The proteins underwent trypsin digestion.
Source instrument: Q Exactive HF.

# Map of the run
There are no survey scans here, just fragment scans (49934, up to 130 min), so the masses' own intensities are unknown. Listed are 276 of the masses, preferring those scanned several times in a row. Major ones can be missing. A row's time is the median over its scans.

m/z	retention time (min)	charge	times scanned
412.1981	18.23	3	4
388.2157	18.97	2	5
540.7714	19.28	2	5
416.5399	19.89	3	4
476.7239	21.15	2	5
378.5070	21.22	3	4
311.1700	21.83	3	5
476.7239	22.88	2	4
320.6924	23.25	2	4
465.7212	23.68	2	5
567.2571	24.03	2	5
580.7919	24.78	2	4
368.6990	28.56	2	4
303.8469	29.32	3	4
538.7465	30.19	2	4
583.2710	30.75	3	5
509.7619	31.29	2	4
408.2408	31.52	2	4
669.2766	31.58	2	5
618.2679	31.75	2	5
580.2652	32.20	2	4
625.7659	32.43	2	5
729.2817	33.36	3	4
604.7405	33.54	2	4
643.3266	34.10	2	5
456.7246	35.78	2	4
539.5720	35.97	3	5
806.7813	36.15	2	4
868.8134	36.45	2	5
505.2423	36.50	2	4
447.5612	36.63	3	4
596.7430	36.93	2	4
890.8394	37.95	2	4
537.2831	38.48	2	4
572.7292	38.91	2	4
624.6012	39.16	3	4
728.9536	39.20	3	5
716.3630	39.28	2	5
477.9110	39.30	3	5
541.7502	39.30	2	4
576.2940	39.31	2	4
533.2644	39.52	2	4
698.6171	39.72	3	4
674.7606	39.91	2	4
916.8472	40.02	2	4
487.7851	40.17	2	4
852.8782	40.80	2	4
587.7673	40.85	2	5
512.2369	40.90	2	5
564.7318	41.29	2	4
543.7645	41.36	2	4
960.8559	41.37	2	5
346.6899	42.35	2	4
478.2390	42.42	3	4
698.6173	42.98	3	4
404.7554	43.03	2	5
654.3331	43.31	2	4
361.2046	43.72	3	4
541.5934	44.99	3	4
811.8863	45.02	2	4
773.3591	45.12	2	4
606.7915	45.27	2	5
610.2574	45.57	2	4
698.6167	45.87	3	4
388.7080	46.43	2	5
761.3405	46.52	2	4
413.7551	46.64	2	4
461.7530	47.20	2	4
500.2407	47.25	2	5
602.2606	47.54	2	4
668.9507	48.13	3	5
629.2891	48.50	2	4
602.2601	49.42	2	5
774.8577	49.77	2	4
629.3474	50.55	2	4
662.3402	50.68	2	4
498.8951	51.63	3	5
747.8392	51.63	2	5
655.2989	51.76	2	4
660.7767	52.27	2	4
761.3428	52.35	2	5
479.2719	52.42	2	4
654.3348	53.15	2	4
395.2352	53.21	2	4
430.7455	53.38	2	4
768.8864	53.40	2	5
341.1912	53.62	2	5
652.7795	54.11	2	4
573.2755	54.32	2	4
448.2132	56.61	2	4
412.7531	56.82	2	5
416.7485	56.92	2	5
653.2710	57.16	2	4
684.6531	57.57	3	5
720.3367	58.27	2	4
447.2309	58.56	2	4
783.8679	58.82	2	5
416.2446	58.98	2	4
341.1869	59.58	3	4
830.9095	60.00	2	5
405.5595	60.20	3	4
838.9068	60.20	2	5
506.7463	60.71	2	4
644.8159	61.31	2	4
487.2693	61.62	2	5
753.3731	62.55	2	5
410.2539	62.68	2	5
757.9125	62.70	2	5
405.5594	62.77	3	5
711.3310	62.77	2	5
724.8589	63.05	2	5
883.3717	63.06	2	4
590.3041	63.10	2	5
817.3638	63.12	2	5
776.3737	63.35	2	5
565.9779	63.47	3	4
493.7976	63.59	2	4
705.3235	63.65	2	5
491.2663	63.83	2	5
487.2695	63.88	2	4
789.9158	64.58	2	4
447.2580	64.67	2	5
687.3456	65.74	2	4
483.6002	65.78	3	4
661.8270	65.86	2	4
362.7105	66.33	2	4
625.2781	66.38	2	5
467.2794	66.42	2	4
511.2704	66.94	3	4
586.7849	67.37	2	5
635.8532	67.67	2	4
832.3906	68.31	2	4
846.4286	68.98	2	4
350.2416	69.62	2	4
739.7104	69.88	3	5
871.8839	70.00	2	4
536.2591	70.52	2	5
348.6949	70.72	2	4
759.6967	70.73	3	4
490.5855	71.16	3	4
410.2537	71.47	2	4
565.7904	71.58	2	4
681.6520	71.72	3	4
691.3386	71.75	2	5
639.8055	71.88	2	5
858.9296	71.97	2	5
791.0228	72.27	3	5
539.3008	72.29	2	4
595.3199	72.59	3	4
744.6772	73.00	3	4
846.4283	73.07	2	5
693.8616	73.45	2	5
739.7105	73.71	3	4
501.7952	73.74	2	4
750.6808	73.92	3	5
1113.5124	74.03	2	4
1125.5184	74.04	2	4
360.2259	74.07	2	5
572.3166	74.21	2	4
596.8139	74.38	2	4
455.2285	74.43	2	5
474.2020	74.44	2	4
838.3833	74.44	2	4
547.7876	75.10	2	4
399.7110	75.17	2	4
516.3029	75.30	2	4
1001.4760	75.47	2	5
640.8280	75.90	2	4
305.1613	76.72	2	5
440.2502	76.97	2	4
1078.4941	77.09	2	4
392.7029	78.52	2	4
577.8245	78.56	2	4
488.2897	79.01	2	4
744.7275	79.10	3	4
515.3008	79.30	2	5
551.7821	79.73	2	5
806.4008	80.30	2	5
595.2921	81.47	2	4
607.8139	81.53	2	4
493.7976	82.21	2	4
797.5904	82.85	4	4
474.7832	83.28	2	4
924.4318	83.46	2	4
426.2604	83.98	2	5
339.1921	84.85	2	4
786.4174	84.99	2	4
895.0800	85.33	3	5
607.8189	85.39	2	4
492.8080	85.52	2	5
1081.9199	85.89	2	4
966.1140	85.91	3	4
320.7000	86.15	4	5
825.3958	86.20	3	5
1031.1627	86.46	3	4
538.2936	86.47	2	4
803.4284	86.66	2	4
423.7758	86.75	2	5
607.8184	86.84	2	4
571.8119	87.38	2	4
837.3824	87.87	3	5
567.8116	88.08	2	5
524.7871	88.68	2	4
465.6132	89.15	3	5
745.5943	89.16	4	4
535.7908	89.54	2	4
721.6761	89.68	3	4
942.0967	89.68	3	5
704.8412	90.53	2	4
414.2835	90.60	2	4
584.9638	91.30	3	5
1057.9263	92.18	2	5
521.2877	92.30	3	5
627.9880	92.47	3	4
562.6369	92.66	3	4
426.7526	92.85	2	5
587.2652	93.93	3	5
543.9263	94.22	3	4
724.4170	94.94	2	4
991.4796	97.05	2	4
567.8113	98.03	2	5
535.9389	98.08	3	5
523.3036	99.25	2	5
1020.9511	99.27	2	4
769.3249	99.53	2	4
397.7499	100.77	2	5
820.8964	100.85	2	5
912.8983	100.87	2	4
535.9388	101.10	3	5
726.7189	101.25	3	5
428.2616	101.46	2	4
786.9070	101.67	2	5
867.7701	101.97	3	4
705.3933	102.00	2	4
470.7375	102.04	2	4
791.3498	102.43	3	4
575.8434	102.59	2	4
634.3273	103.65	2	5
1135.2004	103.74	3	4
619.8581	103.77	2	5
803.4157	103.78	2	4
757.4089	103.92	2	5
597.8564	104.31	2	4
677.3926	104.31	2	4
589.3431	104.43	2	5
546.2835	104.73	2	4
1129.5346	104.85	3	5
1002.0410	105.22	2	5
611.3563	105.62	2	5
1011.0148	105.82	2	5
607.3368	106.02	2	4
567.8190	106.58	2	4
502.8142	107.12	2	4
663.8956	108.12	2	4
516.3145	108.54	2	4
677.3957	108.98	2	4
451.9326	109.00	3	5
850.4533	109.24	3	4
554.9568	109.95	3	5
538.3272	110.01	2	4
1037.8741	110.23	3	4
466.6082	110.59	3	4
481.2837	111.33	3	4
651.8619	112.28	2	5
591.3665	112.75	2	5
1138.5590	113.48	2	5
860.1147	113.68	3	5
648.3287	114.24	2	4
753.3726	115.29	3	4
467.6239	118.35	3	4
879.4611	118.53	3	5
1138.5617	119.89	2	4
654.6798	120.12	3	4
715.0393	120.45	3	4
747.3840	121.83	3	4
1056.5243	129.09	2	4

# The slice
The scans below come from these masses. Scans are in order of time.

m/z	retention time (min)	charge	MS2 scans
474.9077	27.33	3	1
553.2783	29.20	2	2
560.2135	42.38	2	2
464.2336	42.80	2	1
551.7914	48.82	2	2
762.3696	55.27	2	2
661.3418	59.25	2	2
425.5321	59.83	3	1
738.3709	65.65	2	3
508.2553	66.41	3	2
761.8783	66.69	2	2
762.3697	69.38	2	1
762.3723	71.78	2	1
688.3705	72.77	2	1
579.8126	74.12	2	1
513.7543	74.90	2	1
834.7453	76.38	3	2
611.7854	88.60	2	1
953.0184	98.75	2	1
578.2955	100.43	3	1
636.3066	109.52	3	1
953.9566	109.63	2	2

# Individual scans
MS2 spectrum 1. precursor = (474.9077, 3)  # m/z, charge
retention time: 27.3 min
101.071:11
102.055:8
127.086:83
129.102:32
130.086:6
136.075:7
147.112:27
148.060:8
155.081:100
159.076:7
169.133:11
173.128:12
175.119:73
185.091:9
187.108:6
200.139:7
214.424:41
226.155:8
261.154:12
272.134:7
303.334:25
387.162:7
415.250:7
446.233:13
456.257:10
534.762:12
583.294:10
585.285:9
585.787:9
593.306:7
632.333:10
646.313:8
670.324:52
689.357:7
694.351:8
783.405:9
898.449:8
Peptide call: GPVTGNNISHANNK (prob. 0.99)
Interpreted peaks: 127.09 is a2 | 129.10 is y1-H2O | 130.09 is y1-NH3 | 147.11 is y1 | 155.08 is b2 | 159.08 is int TG | 226.16 is a3 | 261.15 is y2 | 387.16 is int TGNN | 446.23 is y4 | 534.76 is y10++ | 583.29 is y5 | 585.29 is y11++ | 585.79 is y11++ 13C | 670.32 is y6 | 783.41 is y7

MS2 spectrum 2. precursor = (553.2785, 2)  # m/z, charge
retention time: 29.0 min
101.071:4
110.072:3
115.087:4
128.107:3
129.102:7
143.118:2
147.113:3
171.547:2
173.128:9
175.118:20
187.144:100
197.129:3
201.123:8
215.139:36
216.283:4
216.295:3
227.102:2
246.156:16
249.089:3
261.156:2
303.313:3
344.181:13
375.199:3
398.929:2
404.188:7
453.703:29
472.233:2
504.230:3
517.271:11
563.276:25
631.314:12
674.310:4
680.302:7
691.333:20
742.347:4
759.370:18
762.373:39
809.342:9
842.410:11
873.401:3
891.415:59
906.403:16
Peptide call: TLEAQSTEAR (prob. 0.99)
Interpreted peaks: 101.07 is immonium Q | 175.12 is y1 | 187.14 is a2 | 197.13 is b2-H2O | 215.14 is b2 | 246.16 is y2 | 344.18 is b3 | 375.20 is y3 | 563.28 is y5 | 674.31 is y6-NH3 | 691.33 is y6 | 762.37 is y7 | 873.40 is y8-H2O | 891.42 is y8
Probable second peptide in the scan: VTM(+15.99)QNLNDR/2 at m/z 553.77, with 201.12 is b2 | 404.19 is y3 | 517.27 is y4 | 631.31 is y5 | 759.37 is y6 | 906.40 is y7

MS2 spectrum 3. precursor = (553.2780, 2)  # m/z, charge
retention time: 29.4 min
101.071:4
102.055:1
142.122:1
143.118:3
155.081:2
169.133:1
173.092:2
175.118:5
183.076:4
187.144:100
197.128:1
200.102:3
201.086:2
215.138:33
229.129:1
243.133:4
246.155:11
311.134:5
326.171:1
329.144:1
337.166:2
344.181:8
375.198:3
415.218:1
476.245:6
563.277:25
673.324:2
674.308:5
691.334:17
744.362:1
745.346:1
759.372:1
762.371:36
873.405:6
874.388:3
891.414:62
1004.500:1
The same precursor as scan 2 and at about the same time. Recurring here: that scan's b3, y1, y2, y3, y5, y6, y7 and y8.
Peptide call: TLEAQSTEAR (prob. 0.99)
Interpreted peaks: 101.07 is immonium Q | 102.06 is immonium E | 173.09 is int EA-CO | 175.12 is y1 | 183.08 is int EA-H2O | 187.14 is a2 | 197.13 is b2-H2O | 200.10 is int AQ | 201.09 is int EA | 215.14 is b2 | 229.13 is y2-NH3 | 243.13 is int LE | 246.16 is y2 | 311.13 is int EAQ-H2O | 326.17 is b3-H2O | 329.14 is int EAQ | 337.17 is y6-H2O++ | 344.18 is b3 | 375.20 is y3 | 415.22 is b4 | 476.25 is y4 | 563.28 is y5 | 673.32 is y6-H2O | 674.31 is y6-NH3 | 691.33 is y6 | 744.36 is y7-H2O | 745.35 is y7-NH3 | 762.37 is y7 | 873.41 is y8-H2O | 874.39 is y8-NH3 | 891.41 is y8 | 1004.50 is y9

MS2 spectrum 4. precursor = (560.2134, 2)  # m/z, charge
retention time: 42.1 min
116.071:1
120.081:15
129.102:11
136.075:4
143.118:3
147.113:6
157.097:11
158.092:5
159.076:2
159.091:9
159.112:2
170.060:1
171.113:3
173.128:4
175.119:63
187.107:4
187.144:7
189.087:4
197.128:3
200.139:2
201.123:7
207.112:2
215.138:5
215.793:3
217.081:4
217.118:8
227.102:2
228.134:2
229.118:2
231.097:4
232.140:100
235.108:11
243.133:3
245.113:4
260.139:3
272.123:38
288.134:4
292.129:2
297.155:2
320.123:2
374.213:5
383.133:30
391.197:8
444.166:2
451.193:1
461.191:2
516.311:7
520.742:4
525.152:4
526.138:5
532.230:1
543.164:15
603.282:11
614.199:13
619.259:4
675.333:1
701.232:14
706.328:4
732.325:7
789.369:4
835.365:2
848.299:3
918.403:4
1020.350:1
Peptide call: no reliable match

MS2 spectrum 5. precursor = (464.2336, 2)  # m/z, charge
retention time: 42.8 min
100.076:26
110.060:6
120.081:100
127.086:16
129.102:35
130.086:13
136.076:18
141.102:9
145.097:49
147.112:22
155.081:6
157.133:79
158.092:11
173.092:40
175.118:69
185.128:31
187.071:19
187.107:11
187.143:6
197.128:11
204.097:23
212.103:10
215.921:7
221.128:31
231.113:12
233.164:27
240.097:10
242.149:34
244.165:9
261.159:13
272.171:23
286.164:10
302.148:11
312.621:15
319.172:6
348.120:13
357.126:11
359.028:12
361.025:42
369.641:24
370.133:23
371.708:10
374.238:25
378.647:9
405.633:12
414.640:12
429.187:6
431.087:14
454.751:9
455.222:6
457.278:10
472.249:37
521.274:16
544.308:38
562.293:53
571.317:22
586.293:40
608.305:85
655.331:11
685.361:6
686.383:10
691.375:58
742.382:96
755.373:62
Peptide call: ATFSM(+15.99)GGIK (prob. 0.99)
Interpreted peaks: 120.08 is immonium F | 129.10 is y1-H2O | 130.09 is y1-NH3 | 145.10 is a2 | 147.11 is y1 | 155.08 is b2-H2O | 173.09 is b2 | 302.15 is b3-H2O | 374.24 is y4 | 455.22 is prec-H2O++ | 457.28 is y5-CH4SO | 521.27 is y5 | 544.31 is y6-CH4SO | 608.31 is y6 | 691.38 is y7-CH4SO | 755.37 is y7

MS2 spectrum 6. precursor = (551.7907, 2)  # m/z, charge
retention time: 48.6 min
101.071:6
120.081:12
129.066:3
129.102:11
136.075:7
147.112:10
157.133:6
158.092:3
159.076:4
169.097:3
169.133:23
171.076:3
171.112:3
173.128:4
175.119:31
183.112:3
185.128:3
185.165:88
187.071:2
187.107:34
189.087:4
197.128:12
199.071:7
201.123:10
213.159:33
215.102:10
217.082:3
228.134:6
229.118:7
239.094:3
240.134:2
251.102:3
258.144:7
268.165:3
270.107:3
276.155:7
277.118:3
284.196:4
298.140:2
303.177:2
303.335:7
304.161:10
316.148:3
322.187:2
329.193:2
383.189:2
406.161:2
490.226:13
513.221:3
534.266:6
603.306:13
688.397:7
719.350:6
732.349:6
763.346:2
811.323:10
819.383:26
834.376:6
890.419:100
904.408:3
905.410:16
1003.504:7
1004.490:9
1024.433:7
Peptide call: VIASELGEER (prob. 0.99)
Interpreted peaks: 157.13 is int IA-CO | 158.09 is y1-NH3 | 159.08 is int AS | 171.11 is int LG | 175.12 is y1 | 185.13 is int IA | 185.17 is a2 | 187.07 is int GE | 189.09 is int SE-CO | 199.07 is int SE-H2O | 213.16 is b2 | 217.08 is int SE | 284.20 is b3 | 304.16 is y2 | 490.23 is y4 | 603.31 is y5 | 732.35 is y6 | 819.38 is y7 | 890.42 is y8 | 1003.50 is y9

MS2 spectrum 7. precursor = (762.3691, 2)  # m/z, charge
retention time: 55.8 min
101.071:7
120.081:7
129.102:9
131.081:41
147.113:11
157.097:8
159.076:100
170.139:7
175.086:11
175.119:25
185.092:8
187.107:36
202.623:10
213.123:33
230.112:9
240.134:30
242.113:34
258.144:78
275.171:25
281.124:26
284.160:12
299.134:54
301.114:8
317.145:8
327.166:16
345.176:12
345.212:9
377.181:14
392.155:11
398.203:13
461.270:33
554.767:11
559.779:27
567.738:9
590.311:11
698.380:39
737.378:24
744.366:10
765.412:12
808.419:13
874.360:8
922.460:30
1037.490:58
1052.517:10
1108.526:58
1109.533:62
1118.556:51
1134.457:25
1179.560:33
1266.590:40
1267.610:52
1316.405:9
Peptide call: SAVSAAN(+0.98)NAFESVQK (prob. 0.95)
Interpreted peaks: 101.07 is immonium Q | 120.08 is immonium F | 129.10 is y1-H2O | 131.08 is a2 | 147.11 is y1 | 159.08 is b2 | 187.11 is int VS | 230.11 is int SAA | 240.13 is b3-H2O | 258.14 is b3 | 275.17 is y2 | 301.11 is int AN(+0.98)N | 327.17 is b4-H2O | 345.18 is b4 | 398.20 is b5-H2O | 461.27 is y4 | 554.77 is y10++ | 590.31 is y5 | 737.38 is y6 | 808.42 is y7 | 922.46 is y8 | 1037.49 is y9 | 1108.53 is y10 | 1109.53 is y10 13C | 1179.56 is y11 | 1266.59 is y12

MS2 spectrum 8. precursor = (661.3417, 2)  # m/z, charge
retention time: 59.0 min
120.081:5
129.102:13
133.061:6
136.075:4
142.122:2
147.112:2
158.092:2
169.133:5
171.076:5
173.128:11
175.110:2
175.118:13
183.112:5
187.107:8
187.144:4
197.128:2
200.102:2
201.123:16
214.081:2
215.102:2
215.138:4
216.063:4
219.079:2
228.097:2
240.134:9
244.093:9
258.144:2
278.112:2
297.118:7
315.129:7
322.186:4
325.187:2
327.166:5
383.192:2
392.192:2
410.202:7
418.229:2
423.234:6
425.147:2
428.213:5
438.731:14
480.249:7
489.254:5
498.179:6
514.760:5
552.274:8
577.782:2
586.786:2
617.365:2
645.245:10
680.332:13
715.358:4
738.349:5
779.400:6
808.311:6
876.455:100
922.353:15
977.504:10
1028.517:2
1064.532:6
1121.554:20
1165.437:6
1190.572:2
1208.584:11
Peptide call: LSGSTPVQETFR (prob. 0.99)
Interpreted peaks: 120.08 is immonium F | 158.09 is y1-NH3 | 169.13 is int PV-CO | 173.13 is a2 | 175.12 is y1 | 183.11 is b2-H2O | 197.13 is int PV | 201.12 is b2 | 240.13 is b3-H2O | 258.14 is b3 | 322.19 is y2 | 325.19 is int PVQ | 327.17 is b4-H2O | 423.23 is y3 | 428.21 is b5-H2O | 438.73 is y7++ | 480.25 is y8-H2O++ | 489.25 is y8++ | 552.27 is y4 | 680.33 is y5 | 779.40 is y6 | 876.46 is y7 | 977.50 is y8 | 1064.53 is y9 | 1121.55 is y10 | 1190.57 is y11-H2O | 1208.58 is y11

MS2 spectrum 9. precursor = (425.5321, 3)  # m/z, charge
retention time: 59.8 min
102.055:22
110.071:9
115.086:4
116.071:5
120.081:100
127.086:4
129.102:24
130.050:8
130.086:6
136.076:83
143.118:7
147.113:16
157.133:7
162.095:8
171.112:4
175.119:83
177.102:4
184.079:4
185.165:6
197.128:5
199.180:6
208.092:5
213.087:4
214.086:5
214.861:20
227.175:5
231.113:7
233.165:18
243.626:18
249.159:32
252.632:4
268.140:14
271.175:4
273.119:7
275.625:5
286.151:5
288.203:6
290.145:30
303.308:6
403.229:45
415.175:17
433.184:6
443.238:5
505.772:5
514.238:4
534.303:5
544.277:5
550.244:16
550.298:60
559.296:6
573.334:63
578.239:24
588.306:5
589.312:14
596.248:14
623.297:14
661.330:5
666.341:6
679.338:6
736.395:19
Peptide call: ERM(+15.99)YEFLDR (prob. 0.99)
Interpreted peaks: 102.06 is a1 | 120.08 is immonium F | 136.08 is immonium Y | 175.12 is y1 | 208.09 is b3-H2O++ | 268.14 is b2-H2O | 273.12 is y2-NH3 | 286.15 is b2 | 290.15 is y2 | 403.23 is y3 | 415.18 is b3-H2O | 433.18 is b3 | 550.30 is y4 | 578.24 is b4-H2O | 596.25 is b4 | 661.33 is y5-H2O | 679.34 is y5

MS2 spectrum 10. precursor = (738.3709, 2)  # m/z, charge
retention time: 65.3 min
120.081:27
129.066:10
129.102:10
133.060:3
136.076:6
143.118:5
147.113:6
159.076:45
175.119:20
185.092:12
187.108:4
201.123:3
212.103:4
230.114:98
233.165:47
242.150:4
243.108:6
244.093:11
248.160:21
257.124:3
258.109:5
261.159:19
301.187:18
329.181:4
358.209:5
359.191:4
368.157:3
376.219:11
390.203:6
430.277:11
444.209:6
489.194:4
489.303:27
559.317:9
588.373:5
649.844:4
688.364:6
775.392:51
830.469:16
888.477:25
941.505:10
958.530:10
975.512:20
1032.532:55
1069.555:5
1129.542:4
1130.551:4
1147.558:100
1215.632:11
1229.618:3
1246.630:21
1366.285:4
Peptide call: TGAVDGSLSEEAALR (prob. 0.99)
Interpreted peaks: 129.07 is int GA | 159.08 is b2 | 175.12 is y1 | 201.12 is int SL | 212.10 is b3-H2O | 230.11 is b3 | 301.19 is a4 | 329.18 is b4 | 430.28 is y4 | 444.21 is b5 | 559.32 is y5 | 688.36 is y6 | 775.39 is y7 | 888.48 is y8 | 975.51 is y9 | 1032.53 is y10 | 1129.54 is y11-H2O | 1130.55 is y11-H2O 13C | 1147.56 is y11 | 1246.63 is y12

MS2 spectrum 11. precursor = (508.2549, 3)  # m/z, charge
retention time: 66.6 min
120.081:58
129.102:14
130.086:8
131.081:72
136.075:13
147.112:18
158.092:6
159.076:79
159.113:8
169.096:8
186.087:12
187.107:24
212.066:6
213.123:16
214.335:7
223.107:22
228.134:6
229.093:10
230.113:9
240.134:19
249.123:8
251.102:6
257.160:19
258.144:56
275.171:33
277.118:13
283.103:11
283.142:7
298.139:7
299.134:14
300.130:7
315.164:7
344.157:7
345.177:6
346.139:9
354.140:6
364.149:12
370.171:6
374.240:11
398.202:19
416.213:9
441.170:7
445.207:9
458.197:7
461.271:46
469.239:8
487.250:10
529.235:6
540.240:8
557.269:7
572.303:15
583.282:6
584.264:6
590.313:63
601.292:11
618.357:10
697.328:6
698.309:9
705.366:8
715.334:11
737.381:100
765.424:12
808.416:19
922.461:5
Relative to scan 7, the neutral mass is about 0.98 Da lighter. Recurring here: that scan's b4, y1, y2, y4, y5, y6, y7 and y8.
Peptide call: SAVSAANNAFESVQK (prob. 0.99)
Interpreted peaks: 120.08 is immonium F | 129.10 is y1-H2O | 130.09 is y1-NH3 | 131.08 is a2 | 147.11 is y1 | 158.09 is int AN-CO | 159.08 is b2 | 159.11 is int VS-CO | 169.10 is int VS-H2O | 186.09 is int AN | 187.11 is int VS | 228.13 is int VQ | 229.09 is int NN | 230.11 is int SAA | 240.13 is b3-H2O | 249.12 is int FE-CO | 257.16 is y2-H2O | 258.14 is b3 | 275.17 is y2 | 277.12 is int FE | 300.13 is int ANN | 315.16 is int SVQ | 344.16 is int SAAN | 345.18 is b4 | 346.14 is int FES-H2O | 364.15 is int FES | 374.24 is y3 | 398.20 is b5-H2O | 416.21 is b5 | 461.27 is y4 | 469.24 is b6-H2O | 487.25 is b6 | 572.30 is y5-H2O | 583.28 is b7-H2O | 584.26 is b7-NH3 | 590.31 is y5 | 601.29 is b7 | 697.33 is b8-H2O | 698.31 is b8-NH3 | 715.33 is b8 | 737.38 is y6 | 808.42 is y7 | 922.46 is y8

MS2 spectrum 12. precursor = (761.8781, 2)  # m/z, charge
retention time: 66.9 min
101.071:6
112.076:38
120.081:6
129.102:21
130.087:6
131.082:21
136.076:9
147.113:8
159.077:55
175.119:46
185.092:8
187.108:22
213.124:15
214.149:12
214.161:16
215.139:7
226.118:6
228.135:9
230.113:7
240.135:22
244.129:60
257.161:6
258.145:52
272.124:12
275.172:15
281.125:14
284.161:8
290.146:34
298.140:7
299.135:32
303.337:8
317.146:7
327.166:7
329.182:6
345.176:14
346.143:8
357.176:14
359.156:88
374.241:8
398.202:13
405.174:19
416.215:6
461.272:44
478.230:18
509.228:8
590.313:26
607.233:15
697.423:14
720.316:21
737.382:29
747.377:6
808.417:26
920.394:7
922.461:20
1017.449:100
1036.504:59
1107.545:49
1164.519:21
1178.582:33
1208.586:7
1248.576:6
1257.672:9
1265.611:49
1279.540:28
The same neutral mass as scan 11, at another charge and at about the same time. Recurring here: that scan's y1, y2, y3, y4, y5, y6, y7 and y8.
Peptide call: SAVSAANNAFESVQK (prob. 0.99)
Interpreted peaks: 101.07 is immonium Q | 120.08 is immonium F | 129.10 is y1-H2O | 130.09 is y1-NH3 | 131.08 is a2 | 147.11 is y1 | 159.08 is b2 | 187.11 is int VS | 228.14 is int VQ | 230.11 is int SAA | 240.14 is b3-H2O | 257.16 is y2-H2O | 258.15 is b3 | 275.17 is y2 | 327.17 is b4-H2O | 329.18 is int AVSA | 345.18 is b4 | 374.24 is y3 | 398.20 is b5-H2O | 416.22 is b5 | 461.27 is y4 | 590.31 is y5 | 737.38 is y6 | 808.42 is y7 | 922.46 is y8 | 1036.50 is y9 | 1107.55 is y10 | 1178.58 is y11 | 1248.58 is b13 | 1265.61 is y12

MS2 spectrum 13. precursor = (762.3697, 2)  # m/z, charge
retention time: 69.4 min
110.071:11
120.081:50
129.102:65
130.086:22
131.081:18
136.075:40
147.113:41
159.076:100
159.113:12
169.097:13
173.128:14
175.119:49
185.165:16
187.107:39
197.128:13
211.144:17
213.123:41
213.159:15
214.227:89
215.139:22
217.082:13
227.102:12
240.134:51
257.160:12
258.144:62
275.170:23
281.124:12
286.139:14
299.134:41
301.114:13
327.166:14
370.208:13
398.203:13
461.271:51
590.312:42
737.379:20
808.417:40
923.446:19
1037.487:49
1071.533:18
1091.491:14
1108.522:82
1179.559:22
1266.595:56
The same precursor as scan 7, but 14 min later. A modification may sit on another residue here, which would move the fragments between the two sites. Recurring here: scan 7's y4, y5, y6, y7, y9, y10, y11 and y12.
Peptide call: SAVSAANN(+0.98)AFESVQK (prob. 0.98)
Interpreted peaks: 120.08 is immonium F | 129.10 is y1-H2O | 130.09 is y1-NH3 | 131.08 is a2 | 147.11 is y1 | 159.08 is b2 | 159.11 is int VS-CO | 169.10 is int VS-H2O | 187.11 is int VS | 217.08 is int ES | 240.13 is b3-H2O | 257.16 is y2-H2O | 258.14 is b3 | 275.17 is y2 | 301.11 is int ANN(+0.98) | 327.17 is b4-H2O | 398.20 is b5-H2O | 461.27 is y4 | 590.31 is y5 | 737.38 is y6 | 808.42 is y7 | 923.45 is y8 | 1037.49 is y9 | 1091.49 is y10-NH3 | 1108.52 is y10 | 1179.56 is y11 | 1266.60 is y12

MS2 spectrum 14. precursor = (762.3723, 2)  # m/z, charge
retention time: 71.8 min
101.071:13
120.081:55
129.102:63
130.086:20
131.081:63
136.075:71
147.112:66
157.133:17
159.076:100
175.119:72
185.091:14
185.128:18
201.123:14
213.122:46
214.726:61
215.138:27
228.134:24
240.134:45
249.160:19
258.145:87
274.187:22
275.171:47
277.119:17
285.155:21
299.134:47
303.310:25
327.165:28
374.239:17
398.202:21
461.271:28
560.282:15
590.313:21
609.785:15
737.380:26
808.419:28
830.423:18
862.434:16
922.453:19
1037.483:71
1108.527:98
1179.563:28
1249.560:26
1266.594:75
The same precursor as scan 13, but 2 min later. A modification may sit on another residue here, which would move the fragments between the two sites. Recurring here: scan 13's y4, y5, y6, y7, y9, y10, y11 and y12.
Peptide call: SAVSAAN(+0.98)NAFESVQK (prob. 0.90) or SAVSAANN(+0.98)AFESVQK (prob. 0.10)
Interpreted peaks (best match): 101.07 is immonium Q | 120.08 is immonium F | 129.10 is y1-H2O | 130.09 is y1-NH3 | 131.08 is a2 | 147.11 is y1 | 159.08 is b2 | 228.13 is int VQ | 240.13 is b3-H2O | 258.15 is b3 | 275.17 is y2 | 277.12 is int FE | 327.17 is b4-H2O | 374.24 is y3 | 398.20 is b5-H2O | 461.27 is y4 | 590.31 is y5 | 737.38 is y6 | 808.42 is y7 | 922.45 is y8 | 1037.48 is y9 | 1108.53 is y10 | 1179.56 is y11 | 1249.56 is b13 | 1266.59 is y12

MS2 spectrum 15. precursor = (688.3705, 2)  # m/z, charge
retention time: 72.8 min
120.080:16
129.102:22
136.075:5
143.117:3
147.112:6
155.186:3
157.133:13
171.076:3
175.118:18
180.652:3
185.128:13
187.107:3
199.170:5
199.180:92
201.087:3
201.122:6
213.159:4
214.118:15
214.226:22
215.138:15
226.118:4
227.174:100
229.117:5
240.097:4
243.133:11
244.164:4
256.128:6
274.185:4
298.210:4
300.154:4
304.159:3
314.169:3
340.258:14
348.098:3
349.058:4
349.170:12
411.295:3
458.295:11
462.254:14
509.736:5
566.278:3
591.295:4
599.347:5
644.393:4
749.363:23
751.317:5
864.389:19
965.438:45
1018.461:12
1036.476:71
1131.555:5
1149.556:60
Peptide call: ILIATDGTELSDK (prob. 0.99)
Interpreted peaks: 129.10 is y1-H2O | 147.11 is y1 | 157.13 is int IA-CO | 185.13 is int IA | 199.18 is a2 | 201.12 is int LS | 215.14 is int EL-CO | 227.17 is b2 | 243.13 is int EL | 298.21 is int LIA | 340.26 is b3 | 349.17 is y3 | 411.30 is b4 | 462.25 is y4 | 509.74 is y10-H2O++ | 566.28 is y11-H2O++ | 591.30 is y5 | 749.36 is y7 | 864.39 is y8 | 965.44 is y9 | 1018.46 is y10-H2O | 1036.48 is y10 | 1131.56 is y11-H2O | 1149.56 is y11

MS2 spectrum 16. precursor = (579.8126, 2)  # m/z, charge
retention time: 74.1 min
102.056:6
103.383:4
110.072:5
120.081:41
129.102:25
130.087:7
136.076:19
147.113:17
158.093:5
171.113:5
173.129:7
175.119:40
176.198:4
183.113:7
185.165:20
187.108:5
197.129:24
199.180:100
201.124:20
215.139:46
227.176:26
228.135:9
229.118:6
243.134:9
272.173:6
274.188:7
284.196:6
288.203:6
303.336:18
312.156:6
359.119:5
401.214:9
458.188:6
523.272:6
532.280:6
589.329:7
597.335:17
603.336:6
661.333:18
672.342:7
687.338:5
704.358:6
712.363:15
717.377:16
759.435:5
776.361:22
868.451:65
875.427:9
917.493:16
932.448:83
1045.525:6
Peptide call: IIGVDM(+15.99)LPER (prob. 0.99)
Interpreted peaks: 102.06 is immonium E | 158.09 is y1-NH3 | 175.12 is y1 | 199.18 is a2 | 227.18 is b2 | 284.20 is b3 | 401.21 is y3 | 523.27 is y9++ | 597.34 is y5-CH4SO | 661.33 is y5 | 712.36 is y6-CH4SO | 776.36 is y6 | 868.45 is y8-CH4SO | 875.43 is y7 | 932.45 is y8 | 1045.53 is y9

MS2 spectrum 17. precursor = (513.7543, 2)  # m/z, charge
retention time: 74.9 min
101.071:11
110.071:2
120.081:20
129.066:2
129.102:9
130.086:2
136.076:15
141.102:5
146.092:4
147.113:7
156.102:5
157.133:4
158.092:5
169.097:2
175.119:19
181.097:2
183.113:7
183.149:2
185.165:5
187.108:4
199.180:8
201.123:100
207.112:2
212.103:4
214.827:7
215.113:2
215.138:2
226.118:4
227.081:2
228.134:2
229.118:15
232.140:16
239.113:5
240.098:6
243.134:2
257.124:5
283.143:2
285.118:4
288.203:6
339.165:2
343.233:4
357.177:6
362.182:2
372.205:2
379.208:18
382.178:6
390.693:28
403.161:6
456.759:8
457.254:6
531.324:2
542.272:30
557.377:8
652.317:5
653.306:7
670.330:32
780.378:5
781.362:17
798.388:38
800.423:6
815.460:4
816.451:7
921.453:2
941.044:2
Peptide call: DIQQYFGR (prob. 0.99)
Interpreted peaks: 101.07 is immonium Q | 120.08 is immonium F | 136.08 is immonium Y | 158.09 is y1-NH3 | 175.12 is y1 | 201.12 is a2 | 215.11 is y2-NH3 | 229.12 is b2 | 232.14 is y2 | 257.12 is int QQ | 339.17 is b3-H2O | 357.18 is b3 | 362.18 is y3-NH3 | 379.21 is y3 | 542.27 is y4 | 653.31 is y5-NH3 | 670.33 is y5 | 781.36 is y6-NH3 | 798.39 is y6

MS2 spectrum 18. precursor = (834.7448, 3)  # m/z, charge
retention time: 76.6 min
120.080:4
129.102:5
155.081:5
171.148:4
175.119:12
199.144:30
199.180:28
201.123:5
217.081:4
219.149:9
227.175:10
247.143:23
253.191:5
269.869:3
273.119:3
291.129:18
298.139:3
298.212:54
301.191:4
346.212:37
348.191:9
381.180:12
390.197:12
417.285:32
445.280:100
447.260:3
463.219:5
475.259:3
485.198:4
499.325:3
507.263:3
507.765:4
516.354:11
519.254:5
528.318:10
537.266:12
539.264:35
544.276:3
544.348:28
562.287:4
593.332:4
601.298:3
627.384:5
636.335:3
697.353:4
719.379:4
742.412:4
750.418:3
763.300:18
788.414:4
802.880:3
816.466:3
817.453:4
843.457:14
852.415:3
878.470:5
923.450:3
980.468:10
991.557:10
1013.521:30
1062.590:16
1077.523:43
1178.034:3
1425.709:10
Peptide call: LITGEHVGALAM(+15.99)SEPGAGSDVISM(+15.99)K (prob. 0.90)
Interpreted peaks: 129.10 is y1-H2O | 199.18 is a2 | 227.18 is b2 | 273.12 is int GAGS | 381.18 is y3 | 485.20 is int PGAGSD | 507.26 is y11-CH4SO++ | 507.77 is y11-CH4SO++ 13C | 539.26 is y11++ | 593.33 is y5 | 750.42 is b7 | 788.41 is y8-CH4SO | 852.42 is y8 | 878.47 is b9 | 923.45 is y9 | 980.47 is y10 | 991.56 is b10 | 1013.52 is y11-CH4SO | 1062.59 is b11 | 1077.52 is y11 | 1425.71 is b14

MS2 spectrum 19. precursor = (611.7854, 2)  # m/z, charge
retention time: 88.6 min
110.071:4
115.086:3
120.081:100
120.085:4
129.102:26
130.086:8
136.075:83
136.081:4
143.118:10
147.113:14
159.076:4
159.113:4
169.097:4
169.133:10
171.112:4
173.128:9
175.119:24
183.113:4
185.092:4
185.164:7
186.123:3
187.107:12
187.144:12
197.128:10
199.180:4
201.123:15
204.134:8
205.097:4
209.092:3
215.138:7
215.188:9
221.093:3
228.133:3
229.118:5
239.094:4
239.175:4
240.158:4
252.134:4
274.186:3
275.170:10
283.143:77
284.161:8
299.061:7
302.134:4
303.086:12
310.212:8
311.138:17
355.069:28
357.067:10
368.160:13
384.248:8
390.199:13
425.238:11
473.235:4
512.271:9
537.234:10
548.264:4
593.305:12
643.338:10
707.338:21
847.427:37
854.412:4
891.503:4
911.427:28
Peptide call: FYGFGLM(+15.99)DAGK at M+1 (prob. 0.99)
Interpreted peaks: 120.08 is immonium F | 129.10 is y1-H2O | 130.09 is y1-NH3 | 136.08 is immonium Y | 143.12 is int GL-CO | 147.11 is y1 | 171.11 is int GL | 186.12 is y2-H2O | 187.11 is y2-NH3 | 204.13 is y2 | 205.10 is int GF | 221.09 is int YG | 275.17 is y3 | 283.14 is a2 | 311.14 is b2 | 368.16 is b3 | 390.20 is y4 | 473.24 is y5-CH4SO | 537.23 is y5 | 643.34 is y7-CH4SO | 707.34 is y7 | 847.43 is y9-CH4SO | 854.41 is y8 | 911.43 is y9

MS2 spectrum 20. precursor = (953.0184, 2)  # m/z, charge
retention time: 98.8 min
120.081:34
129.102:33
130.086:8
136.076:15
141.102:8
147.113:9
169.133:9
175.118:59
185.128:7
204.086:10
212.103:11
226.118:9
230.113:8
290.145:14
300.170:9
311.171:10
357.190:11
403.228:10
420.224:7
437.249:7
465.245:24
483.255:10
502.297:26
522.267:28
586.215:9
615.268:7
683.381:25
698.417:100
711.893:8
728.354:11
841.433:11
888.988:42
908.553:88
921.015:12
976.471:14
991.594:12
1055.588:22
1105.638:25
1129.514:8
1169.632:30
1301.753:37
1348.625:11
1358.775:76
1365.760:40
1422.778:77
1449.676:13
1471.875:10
Peptide call: AGPGSLGPVNM(+15.99)PIPVVIDR (prob. 0.99)
Interpreted peaks: 175.12 is y1 | 212.10 is int GPG | 226.12 is b3 | 290.15 is y2 | 311.17 is int PVN | 403.23 is y3 | 465.25 is b6-H2O | 483.26 is b6 | 502.30 is y4 | 522.27 is b7-H2O | 683.38 is y12++ | 698.42 is y6 | 711.89 is y13++ | 888.99 is y17++ | 908.55 is y8 | 921.02 is prec-CH4SO++ | 991.59 is y9-CH4SO | 1055.59 is y9 | 1105.64 is y10-CH4SO | 1169.63 is y10 | 1301.75 is y12-CH4SO | 1358.78 is y13-CH4SO | 1365.76 is y12 | 1422.78 is y13

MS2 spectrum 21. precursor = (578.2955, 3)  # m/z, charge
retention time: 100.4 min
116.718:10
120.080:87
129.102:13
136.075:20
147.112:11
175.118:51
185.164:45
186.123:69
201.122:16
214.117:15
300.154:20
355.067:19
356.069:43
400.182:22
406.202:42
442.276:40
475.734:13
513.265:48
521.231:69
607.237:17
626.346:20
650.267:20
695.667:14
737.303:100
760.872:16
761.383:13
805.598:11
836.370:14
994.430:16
Peptide call: NVDAIILSAVSEN(+0.98)GSSR (prob. 0.99)
Interpreted peaks: 175.12 is y1 | 186.12 is a2 | 201.12 is int LS | 214.12 is b2 | 300.15 is int DAI | 400.18 is b4 | 406.20 is y4 | 513.27 is b5 | 521.23 is y5 | 626.35 is b6 | 650.27 is y6 | 737.30 is y7 | 836.37 is y8 | 994.43 is y10

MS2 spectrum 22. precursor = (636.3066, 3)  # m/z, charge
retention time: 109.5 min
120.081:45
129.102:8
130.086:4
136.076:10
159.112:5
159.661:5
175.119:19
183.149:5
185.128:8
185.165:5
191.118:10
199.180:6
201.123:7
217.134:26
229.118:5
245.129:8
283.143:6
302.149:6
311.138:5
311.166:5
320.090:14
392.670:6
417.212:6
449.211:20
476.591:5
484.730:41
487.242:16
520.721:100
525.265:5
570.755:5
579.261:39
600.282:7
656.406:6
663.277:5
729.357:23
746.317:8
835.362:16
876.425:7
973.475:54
Peptide call: GDM(+15.99)VPFTAVPFGFYTNK (prob. 0.90)
Interpreted peaks: 120.08 is immonium F | 129.10 is y1-H2O | 130.09 is y1-NH3 | 136.08 is immonium Y | 302.15 is int PFG | 320.09 is b3 | 417.21 is int PFTA | 487.24 is y8++ | 525.27 is y4 | 663.28 is b6 | 729.36 is y6 | 746.32 is b7-H2O | 835.36 is b8 | 876.43 is y7 | 973.48 is y8

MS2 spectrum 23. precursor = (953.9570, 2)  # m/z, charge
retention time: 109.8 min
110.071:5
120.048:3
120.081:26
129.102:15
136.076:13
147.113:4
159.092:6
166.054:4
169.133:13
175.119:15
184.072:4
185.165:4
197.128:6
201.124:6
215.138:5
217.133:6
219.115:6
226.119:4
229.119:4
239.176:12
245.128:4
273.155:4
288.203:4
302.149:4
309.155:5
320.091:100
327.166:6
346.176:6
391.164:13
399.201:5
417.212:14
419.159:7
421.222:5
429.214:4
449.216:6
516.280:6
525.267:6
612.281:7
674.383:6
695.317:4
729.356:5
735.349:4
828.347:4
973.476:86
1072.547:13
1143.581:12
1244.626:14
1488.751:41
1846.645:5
The same neutral mass as scan 22, in a different charge state and at about the same time. Recurring here: that scan's b3, y4, y6 and y8.
Peptide call: GDM(+15.99)VPFTAVPFGFYTNK (prob. 0.99)
Interpreted peaks: 120.08 is immonium F | 129.10 is y1-H2O | 136.08 is immonium Y | 147.11 is y1 | 169.13 is int VP-CO | 197.13 is int VP | 217.13 is int PF-CO | 245.13 is int PF | 302.15 is int PFG | 320.09 is b3 | 346.18 is int PFT | 391.16 is a4 | 417.21 is int PFTA | 419.16 is b4 | 449.22 is int PFGF | 516.28 is int PFTAV | 525.27 is y4 | 612.28 is int PFGFY | 729.36 is y6 | 973.48 is y8 | 1072.55 is y9 | 1143.58 is y10 | 1244.63 is y11 | 1488.75 is y13

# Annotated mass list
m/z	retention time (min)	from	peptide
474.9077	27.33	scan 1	GPVTGNNISHANNK
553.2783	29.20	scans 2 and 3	TLEAQSTEAR
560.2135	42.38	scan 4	no label
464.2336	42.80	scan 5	ATFSM(+15.99)GGIK
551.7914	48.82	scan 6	VIASELGEER
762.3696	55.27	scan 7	SAVSAAN(+0.98)NAFESVQK
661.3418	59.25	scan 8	LSGSTPVQETFR
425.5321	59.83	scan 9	ERM(+15.99)YEFLDR
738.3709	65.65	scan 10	TGAVDGSLSEEAALR
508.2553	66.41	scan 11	SAVSAANNAFESVQK
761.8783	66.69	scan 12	SAVSAANNAFESVQK
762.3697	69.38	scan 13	SAVSAANN(+0.98)AFESVQK
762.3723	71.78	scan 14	SAVSAAN(+0.98)NAFESVQK (site uncertain)
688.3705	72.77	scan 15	ILIATDGTELSDK
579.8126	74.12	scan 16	IIGVDM(+15.99)LPER
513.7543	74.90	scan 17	DIQQYFGR
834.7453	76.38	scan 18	LITGEHVGALAM(+15.99)SEPGAGSDVISM(+15.99)K
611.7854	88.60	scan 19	FYGFGLM(+15.99)DAGK at M+1
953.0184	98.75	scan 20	AGPGSLGPVNM(+15.99)PIPVVIDR
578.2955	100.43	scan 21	NVDAIILSAVSEN(+0.98)GSSR
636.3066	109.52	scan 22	GDM(+15.99)VPFTAVPFGFYTNK
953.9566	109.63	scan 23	GDM(+15.99)VPFTAVPFGFYTNK